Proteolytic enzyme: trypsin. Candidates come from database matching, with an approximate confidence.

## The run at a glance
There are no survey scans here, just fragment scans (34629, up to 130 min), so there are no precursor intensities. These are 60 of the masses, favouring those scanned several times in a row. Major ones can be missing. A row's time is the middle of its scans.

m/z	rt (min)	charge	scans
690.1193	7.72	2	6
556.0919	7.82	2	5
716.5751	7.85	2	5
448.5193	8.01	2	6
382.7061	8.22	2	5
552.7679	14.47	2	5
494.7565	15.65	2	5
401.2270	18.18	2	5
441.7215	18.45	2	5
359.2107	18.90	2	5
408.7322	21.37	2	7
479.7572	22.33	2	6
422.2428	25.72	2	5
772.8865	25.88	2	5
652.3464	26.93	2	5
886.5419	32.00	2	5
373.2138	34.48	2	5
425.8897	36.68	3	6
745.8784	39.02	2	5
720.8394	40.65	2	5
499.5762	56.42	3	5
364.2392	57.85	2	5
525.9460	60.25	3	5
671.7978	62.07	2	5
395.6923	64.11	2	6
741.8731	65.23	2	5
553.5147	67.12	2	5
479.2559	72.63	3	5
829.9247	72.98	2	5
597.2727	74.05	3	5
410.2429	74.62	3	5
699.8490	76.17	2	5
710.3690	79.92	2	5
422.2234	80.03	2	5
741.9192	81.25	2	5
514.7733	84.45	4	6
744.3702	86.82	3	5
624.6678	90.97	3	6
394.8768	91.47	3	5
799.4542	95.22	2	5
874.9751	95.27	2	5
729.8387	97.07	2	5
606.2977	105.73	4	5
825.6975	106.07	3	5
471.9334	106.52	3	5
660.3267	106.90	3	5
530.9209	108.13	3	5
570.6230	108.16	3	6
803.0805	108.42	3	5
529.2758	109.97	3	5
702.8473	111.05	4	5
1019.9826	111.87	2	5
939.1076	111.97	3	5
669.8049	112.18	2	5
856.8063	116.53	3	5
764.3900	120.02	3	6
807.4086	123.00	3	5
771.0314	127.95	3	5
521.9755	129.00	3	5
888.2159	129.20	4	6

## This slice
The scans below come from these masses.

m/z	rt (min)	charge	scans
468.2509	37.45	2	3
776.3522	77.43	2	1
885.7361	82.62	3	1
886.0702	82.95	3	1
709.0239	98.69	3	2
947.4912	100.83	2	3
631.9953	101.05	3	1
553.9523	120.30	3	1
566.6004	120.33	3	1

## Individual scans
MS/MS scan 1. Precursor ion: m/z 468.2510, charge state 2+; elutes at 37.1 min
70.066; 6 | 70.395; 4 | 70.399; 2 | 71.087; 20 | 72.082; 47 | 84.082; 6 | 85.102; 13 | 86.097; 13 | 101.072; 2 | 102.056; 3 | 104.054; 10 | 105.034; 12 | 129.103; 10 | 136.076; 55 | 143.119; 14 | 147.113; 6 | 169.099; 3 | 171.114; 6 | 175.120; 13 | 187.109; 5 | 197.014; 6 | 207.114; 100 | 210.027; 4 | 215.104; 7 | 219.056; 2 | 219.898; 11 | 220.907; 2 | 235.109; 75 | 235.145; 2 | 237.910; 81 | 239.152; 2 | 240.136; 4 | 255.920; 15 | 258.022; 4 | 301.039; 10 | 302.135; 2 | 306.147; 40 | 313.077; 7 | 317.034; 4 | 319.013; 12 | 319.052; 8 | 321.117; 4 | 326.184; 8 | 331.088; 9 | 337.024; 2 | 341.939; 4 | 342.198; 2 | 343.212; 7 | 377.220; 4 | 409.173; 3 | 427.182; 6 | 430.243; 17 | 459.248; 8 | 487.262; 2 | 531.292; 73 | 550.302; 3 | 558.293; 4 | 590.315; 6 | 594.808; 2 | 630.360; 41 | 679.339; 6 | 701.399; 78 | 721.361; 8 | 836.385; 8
Rank 1: AYAVTSPAR
Reliability: 99%
Assignments:
a2: 207.11
y7: 701.40
b2: 235.11
y5: 531.29
immonium Y: 136.08
immonium V: 72.08
y6: 630.36
b3: 306.15
y4: 430.24
int. AV-CO: 143.12
y1: 175.12
y3-NH3: 326.18
precursor-H2O²⁺: 459.25
y3: 343.21
int. AV: 171.11
immonium P: 70.07
int. PA: 169.10
y7-H2O²⁺: 342.20

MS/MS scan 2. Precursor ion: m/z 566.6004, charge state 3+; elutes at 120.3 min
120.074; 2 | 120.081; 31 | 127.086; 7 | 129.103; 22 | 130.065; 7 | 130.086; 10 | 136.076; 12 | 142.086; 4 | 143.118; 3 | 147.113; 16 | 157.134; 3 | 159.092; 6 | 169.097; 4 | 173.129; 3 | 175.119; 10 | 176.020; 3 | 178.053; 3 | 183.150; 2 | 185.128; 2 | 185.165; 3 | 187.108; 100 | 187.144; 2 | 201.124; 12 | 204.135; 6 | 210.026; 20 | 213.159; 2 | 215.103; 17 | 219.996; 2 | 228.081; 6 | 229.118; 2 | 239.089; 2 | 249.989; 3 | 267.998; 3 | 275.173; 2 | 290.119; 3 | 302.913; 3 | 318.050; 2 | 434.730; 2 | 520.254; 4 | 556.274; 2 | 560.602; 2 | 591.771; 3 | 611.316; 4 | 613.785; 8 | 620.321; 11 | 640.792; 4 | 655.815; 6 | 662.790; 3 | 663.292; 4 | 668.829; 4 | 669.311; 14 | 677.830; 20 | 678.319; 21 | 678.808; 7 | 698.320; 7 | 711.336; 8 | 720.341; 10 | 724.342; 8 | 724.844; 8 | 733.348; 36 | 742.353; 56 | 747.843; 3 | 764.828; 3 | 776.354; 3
Rank 1: no confident match

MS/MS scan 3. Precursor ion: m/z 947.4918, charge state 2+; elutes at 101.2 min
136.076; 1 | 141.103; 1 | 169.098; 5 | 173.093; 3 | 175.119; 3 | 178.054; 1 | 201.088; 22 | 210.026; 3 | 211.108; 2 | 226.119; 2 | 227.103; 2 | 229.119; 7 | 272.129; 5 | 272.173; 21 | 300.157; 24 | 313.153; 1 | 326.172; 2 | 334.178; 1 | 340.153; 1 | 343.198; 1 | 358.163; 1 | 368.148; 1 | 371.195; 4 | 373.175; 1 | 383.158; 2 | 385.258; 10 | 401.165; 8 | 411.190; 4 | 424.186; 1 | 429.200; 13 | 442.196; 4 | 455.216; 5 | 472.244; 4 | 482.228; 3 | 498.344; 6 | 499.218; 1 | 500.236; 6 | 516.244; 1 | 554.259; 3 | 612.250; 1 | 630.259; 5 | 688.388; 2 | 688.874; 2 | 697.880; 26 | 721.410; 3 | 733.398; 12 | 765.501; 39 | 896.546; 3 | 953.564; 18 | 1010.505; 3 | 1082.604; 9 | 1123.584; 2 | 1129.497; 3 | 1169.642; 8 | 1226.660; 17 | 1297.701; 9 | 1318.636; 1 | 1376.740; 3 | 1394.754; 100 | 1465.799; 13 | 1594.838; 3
Rank 1: AEVEAPAGSEGMPGIIIPR
Reliability: 99%
Assignments:
y14: 1394.75
y7: 765.50
y14²⁺: 697.88
b3: 300.16
b2: 201.09
y2: 272.17
y9: 953.56
y12: 1226.66
b4: 429.20
y15: 1465.80
y15²⁺: 733.40
y3: 385.26
y13: 1297.70
y10: 1082.60
y11: 1169.64
int. EV: 229.12
b5: 500.24
y4: 498.34
int. AP: 169.10
a5: 472.24
b4-H2O: 411.19
int. PAGSE: 442.20
a2: 173.09
y14-H2O: 1376.74
y16: 1594.84
b12: 1129.50
y8: 896.55
y1: 175.12
b5-H2O: 482.23
y14-H2O²⁺: 688.87
int. EV-H2O: 211.11
int. PAG: 226.12
int. AP-CO: 141.10
int. EVE: 358.16
int. PAGSEG: 499.22
int. EVE-H2O: 340.15
int. PAGS: 313.15

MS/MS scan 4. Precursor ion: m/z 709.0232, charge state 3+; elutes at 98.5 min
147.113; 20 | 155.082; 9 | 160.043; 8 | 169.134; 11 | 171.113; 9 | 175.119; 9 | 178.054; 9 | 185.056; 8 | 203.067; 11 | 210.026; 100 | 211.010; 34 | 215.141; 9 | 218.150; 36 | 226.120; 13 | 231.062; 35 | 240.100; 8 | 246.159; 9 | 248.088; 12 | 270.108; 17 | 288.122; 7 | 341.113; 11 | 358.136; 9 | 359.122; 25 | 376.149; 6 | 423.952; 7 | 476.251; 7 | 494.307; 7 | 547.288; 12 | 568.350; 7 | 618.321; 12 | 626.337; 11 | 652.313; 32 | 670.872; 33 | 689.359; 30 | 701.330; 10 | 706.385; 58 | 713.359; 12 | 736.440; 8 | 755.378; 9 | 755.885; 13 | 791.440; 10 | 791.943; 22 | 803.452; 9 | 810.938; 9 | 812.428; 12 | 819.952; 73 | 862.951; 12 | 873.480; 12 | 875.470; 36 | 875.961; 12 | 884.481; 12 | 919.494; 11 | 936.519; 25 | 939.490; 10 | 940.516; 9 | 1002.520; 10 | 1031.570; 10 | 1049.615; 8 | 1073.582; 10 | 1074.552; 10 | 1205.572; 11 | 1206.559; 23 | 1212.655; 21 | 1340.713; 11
Rank 1: DDQQGGIAGAYLAEKFKDAK
Reliability: 99%
Assignments:
y16²⁺: 819.95
y13²⁺: 706.39
y17-NH3²⁺: 875.47
y2: 218.15
b2: 231.06
y12²⁺: 670.87
y8: 936.52
b3: 359.12
y10: 1212.66
y1: 147.11
a2: 203.07
y12: 1340.71
b3-H2O: 341.11
y8-NH3: 919.49
y15²⁺: 791.44
y18-NH3²⁺: 939.49
int. GI: 171.11
y16-H2O²⁺: 810.94
y9: 1049.62
y6: 736.44
int. AEKF: 476.25

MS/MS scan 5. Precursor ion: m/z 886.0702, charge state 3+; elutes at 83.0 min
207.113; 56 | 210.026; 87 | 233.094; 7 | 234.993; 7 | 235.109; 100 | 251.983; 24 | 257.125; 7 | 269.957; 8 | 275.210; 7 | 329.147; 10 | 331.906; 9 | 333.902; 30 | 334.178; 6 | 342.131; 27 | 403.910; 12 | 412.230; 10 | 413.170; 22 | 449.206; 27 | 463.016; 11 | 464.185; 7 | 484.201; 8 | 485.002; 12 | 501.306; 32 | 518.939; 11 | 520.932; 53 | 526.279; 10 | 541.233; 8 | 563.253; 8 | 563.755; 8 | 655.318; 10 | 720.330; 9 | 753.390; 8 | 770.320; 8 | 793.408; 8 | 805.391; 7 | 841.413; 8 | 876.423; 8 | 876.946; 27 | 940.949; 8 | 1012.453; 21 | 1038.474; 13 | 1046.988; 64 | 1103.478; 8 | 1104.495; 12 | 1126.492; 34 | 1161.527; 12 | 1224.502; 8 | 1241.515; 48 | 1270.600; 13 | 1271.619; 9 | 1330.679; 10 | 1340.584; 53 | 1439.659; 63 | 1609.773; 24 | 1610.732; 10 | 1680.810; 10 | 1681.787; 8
Rank 1: YAVDNPDEAAGIVVDNGGQDENHQK with an M+1 precursor
Reliability: 99%
Assignments:
b2: 235.11
y20²⁺: 1046.99
y13: 1439.66
a2: 207.11
y12: 1340.58
y11: 1241.52
y10: 1126.49
int. PDE: 342.13
b4: 449.21
y15: 1609.77
int. PDEA: 413.17
y9: 1012.45
y20-NH3²⁺: 1038.47
y22²⁺: 1161.53
int. VDN: 329.15
y5: 655.32
y16: 1680.81
y4: 526.28
y3: 412.23
y13²⁺: 720.33
y18²⁺: 940.95
y10²⁺: 563.76
b5: 563.25
int. PDEAAG: 541.23
y11-NH3: 1224.50
y17²⁺: 876.42
b11: 1103.48
y15²⁺: 805.39
b3: 334.18

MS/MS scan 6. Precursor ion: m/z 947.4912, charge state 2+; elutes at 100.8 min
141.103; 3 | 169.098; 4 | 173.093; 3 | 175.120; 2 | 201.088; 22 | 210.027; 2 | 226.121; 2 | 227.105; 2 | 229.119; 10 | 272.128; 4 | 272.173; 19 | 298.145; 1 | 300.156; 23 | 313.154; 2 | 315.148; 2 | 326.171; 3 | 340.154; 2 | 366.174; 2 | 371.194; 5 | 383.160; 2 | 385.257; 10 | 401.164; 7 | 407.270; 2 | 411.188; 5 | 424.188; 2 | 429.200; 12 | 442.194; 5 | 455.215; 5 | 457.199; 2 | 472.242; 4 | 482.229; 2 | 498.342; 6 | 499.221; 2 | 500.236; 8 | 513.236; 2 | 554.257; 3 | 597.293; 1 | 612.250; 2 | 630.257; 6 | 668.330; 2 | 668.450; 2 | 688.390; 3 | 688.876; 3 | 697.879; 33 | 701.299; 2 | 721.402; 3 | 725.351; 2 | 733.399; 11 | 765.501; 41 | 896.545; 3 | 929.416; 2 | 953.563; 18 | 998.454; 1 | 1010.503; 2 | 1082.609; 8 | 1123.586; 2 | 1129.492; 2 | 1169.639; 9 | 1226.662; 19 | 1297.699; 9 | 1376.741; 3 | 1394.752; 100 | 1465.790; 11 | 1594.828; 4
Same precursor as scan 3 and at about the same time. Recurring here: that scan's y11, y12, y13, y14, y14²⁺, y15, y15²⁺ and y16.
Rank 1: AEVEAPAGSEGMPGIIIPR
Reliability: 99%
Assignments:
y14: 1394.75
y7: 765.50
y14²⁺: 697.88
b3: 300.16
b2: 201.09
y12: 1226.66
y2: 272.17
y9: 953.56
b4: 429.20
y15: 1465.79
y15²⁺: 733.40
y3: 385.26
int. EV: 229.12
y11: 1169.64
y13: 1297.70
b5: 500.24
y10: 1082.61
y4: 498.34
int. PAGSE: 442.19
b4-H2O: 411.19
y16: 1594.83
int. AP: 169.10
a5: 472.24
y8: 896.55
y14-H2O²⁺: 688.88
y14-H2O: 1376.74
a2: 173.09
int. AP-CO: 141.10
b12: 1129.49
y1: 175.12
int. PAG: 226.12
int. PAGS: 313.15
y6: 668.45
b7: 668.33
b8: 725.35
b5-H2O: 482.23
b11: 998.45
b6: 597.29

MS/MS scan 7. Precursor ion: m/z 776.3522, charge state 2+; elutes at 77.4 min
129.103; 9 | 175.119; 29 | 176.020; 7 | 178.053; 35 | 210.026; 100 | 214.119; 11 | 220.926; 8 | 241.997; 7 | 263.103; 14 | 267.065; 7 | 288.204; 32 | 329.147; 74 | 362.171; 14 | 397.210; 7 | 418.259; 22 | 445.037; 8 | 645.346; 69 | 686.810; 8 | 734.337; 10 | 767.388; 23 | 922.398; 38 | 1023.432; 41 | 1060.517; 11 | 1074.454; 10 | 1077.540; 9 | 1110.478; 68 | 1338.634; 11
Rank 1: VNDLSTGMTDDDLR
Reliability: 99%
Assignments:
b3: 329.15
y10: 1110.48
y8: 922.40
y2: 288.20
y1: 175.12
b2: 214.12
y6: 734.34

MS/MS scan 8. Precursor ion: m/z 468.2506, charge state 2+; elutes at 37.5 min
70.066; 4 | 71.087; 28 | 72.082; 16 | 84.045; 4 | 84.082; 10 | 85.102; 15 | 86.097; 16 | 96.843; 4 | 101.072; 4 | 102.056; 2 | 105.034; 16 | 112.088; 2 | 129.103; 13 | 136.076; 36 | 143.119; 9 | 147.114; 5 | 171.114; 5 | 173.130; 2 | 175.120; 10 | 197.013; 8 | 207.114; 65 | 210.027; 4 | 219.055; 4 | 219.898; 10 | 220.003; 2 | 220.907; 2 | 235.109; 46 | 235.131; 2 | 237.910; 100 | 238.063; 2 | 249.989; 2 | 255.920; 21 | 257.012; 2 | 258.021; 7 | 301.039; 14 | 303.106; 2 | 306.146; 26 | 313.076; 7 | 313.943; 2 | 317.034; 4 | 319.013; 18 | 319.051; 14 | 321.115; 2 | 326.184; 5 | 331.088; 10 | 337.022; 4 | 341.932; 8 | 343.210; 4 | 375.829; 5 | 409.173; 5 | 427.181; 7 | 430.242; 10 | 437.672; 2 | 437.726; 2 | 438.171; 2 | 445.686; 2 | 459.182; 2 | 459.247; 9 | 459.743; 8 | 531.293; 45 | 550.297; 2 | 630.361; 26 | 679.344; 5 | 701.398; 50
The same precursor as scan 1 and at about the same time. Recurring here: scan 1's b2, b3, y1, y3, y4, y5, y6 and y7.
Rank 1: AYAVTSPAR
Reliability: 99%
Assignments:
a2: 207.11
y7: 701.40
b2: 235.11
y5: 531.29
immonium Y: 136.08
y6: 630.36
b3: 306.15
immonium V: 72.08
y1: 175.12
y4: 430.24
int. AV-CO: 143.12
precursor-H2O²⁺: 459.25
precursor-NH3²⁺: 459.74
y3-NH3: 326.18
int. AV: 171.11
immonium P: 70.07
y3: 343.21
immonium R-NH3: 112.09

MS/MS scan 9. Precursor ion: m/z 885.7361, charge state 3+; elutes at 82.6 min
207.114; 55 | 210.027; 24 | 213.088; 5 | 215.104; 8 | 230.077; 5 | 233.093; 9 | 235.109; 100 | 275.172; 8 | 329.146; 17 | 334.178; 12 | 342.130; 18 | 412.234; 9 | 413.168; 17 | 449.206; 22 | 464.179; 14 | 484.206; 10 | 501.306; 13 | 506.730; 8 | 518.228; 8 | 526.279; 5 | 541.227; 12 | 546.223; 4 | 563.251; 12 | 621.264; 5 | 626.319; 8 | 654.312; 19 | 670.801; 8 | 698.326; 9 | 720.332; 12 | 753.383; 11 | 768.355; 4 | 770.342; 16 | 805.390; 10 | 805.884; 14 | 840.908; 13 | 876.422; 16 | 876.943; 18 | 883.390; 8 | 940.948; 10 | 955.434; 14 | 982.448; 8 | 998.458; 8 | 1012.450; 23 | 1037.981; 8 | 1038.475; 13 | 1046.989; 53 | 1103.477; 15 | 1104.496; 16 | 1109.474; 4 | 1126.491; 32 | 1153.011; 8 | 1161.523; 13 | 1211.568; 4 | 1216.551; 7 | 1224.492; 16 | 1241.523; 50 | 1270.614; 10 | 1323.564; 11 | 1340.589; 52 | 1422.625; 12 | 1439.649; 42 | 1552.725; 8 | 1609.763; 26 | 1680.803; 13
Rank 1: YAVDNPDEAAGIVVDNGGQDENHQK
Reliability: 99%
Assignments:
b2: 235.11
a2: 207.11
y20²⁺: 1046.99
y12: 1340.59
y11: 1241.52
y13: 1439.65
y10: 1126.49
y15: 1609.76
y9: 1012.45
b4: 449.21
int. PDE: 342.13
int. PDEA: 413.17
int. VDN: 329.15
y11-NH3: 1224.49
y17²⁺: 876.42
y6: 770.34
b11: 1103.48
y8: 955.43
y16²⁺: 840.91
y16: 1680.80
y20-NH3²⁺: 1038.48
y22²⁺: 1161.52
y13²⁺: 720.33
b5: 563.25
y13-NH3: 1422.63
b3: 334.18
int. PDEAAG: 541.23
y12-NH3: 1323.56
y15²⁺: 805.39
y18²⁺: 940.95
int. PDEAA: 484.21
y3: 412.23
y14: 1552.73
y12²⁺: 670.80
y20-H2O²⁺: 1037.98
y19²⁺: 998.46
y9²⁺: 506.73
y2: 275.17
int. VD: 215.10
y22-NH3²⁺: 1153.01
b12: 1216.55
int. DN: 230.08
y11²⁺: 621.26
int. PD: 213.09
y4: 526.28
b5-NH3: 546.22
y10-NH3: 1109.47
y14-NH3²⁺: 768.36

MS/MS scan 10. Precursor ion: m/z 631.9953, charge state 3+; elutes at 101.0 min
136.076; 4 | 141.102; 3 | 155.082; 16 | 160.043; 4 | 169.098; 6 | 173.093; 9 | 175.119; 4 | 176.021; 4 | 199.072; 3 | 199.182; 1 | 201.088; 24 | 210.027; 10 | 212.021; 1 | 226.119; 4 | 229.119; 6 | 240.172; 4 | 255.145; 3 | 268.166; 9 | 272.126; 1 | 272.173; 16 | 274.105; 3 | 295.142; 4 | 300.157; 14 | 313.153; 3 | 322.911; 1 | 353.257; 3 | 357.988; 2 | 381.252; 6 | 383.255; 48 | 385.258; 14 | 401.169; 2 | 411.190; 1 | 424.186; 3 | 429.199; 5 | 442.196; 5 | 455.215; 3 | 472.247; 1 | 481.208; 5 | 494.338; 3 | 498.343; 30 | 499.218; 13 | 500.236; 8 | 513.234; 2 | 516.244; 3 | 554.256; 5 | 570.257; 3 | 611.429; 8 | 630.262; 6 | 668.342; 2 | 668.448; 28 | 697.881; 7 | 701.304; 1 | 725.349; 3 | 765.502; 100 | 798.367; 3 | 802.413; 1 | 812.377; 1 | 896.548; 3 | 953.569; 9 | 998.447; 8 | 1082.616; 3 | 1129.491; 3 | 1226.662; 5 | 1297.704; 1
The same neutral mass as scan 6, in a different charge state and at about the same time. The peaks in common include scan 6's y6, y7, y8, y9, y10, y12, y13 and y14²⁺.
Rank 1: AEVEAPAGSEGMPGIIIPR
Reliability: 98%
Assignments:
y7: 765.50
y7²⁺: 383.26
y4: 498.34
y6: 668.45
b2: 201.09
y2: 272.17
int. PG: 155.08
y3: 385.26
b3: 300.16
int. PAGSEG: 499.22
int. PGI: 268.17
a2: 173.09
y9: 953.57
b11: 998.45
y5: 611.43
b5: 500.24
y14²⁺: 697.88
int. EV: 229.12
int. AP: 169.10
int. PGII: 381.25
b4: 429.20
int. PAGSE: 442.20
y12: 1226.66
int. PAG: 226.12
y1: 175.12
int. PGIII: 494.34
y2-NH3: 255.15
int. AP-CO: 141.10
b8: 725.35
int. PAGS: 313.15
int. GSE: 274.11
y8: 896.55
y10: 1082.62
b12: 1129.49
b9: 812.38
b4-H2O: 411.19
y13: 1297.70

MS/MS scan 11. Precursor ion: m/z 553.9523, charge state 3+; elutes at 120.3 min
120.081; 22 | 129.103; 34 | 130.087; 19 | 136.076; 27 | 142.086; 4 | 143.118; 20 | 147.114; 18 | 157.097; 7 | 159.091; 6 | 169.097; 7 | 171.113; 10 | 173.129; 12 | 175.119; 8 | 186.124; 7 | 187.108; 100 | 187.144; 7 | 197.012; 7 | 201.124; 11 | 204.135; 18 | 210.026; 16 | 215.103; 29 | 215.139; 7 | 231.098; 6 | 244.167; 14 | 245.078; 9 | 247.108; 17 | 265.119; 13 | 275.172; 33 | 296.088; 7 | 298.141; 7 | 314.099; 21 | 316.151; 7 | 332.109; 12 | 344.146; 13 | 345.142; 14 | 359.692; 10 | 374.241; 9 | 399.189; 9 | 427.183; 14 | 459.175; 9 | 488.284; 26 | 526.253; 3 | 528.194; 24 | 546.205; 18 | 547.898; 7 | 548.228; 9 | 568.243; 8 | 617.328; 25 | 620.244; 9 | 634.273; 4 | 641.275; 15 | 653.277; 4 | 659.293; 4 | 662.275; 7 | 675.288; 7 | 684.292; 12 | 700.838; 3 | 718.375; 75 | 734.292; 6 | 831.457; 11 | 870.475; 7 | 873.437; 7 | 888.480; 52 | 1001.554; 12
Rank 1: DVEDSIIGITENVAGK
Reliability: 99%
Assignments:
a2: 187.11
y7: 718.38
y9: 888.48
y1-H2O: 129.10
y3: 275.17
b2: 215.10
y5: 488.28
y6: 617.33
b5-H2O: 528.19
int. EDS-H2O: 314.10
int. IG-CO: 143.12
y1-NH3: 130.09
b5: 546.21
y2: 204.14
y1: 147.11
b6-H2O: 641.28
int. TEN: 345.14
b3: 344.15
int. SI-CO: 173.13
int. EDS: 332.11
int. SI: 201.12
y8: 831.46
y7²⁺: 359.69
int. IG: 171.11
b4: 459.18
y4: 374.24
int. ED: 245.08
y2-H2O: 186.12
int. IT-CO: 187.14
a3: 316.15
y9-H2O: 870.48
int. IT: 215.14
int. TE: 231.10
b6: 659.29

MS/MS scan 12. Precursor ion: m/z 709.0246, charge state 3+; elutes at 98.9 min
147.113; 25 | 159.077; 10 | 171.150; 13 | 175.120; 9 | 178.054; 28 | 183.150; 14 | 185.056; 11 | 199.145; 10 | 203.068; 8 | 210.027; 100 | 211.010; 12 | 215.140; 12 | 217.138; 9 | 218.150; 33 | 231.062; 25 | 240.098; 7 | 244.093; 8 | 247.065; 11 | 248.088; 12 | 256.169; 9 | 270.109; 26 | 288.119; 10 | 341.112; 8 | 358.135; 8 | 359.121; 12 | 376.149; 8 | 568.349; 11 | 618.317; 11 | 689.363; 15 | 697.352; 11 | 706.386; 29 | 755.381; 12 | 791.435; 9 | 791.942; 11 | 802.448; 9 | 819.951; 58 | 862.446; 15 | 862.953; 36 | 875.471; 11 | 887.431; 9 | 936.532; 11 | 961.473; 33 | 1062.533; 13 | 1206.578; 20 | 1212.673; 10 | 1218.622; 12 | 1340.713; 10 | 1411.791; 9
Same precursor as scan 4 and at about the same time. Recurring here: scan 4's y1, y2, y8, y10, y12, y13²⁺, y15²⁺ and y16²⁺.
Rank 1: DDQQGGIAGAYLAEKFKDAK
Reliability: 99%
Assignments:
y16²⁺: 819.95
y2: 218.15
y13²⁺: 706.39
b2: 231.06
y1: 147.11
b3: 359.12
y8: 936.53
y15²⁺+i: 791.94
y17-NH3²⁺: 875.47
y12: 1340.71
y10: 1212.67
y15²⁺: 791.44
b3-H2O: 341.11
a2: 203.07

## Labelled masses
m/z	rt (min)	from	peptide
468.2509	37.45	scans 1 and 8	AYAVTSPAR
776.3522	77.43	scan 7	VNDLSTGMTDDDLR
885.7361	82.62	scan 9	YAVDNPDEAAGIVVDNGGQDENHQK
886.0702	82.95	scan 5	YAVDNPDEAAGIVVDNGGQDENHQK with an M+1 precursor
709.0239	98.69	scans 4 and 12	DDQQGGIAGAYLAEKFKDAK
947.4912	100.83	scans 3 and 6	AEVEAPAGSEGMPGIIIPR
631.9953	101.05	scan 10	AEVEAPAGSEGMPGIIIPR
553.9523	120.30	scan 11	DVEDSIIGITENVAGK
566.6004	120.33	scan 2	no label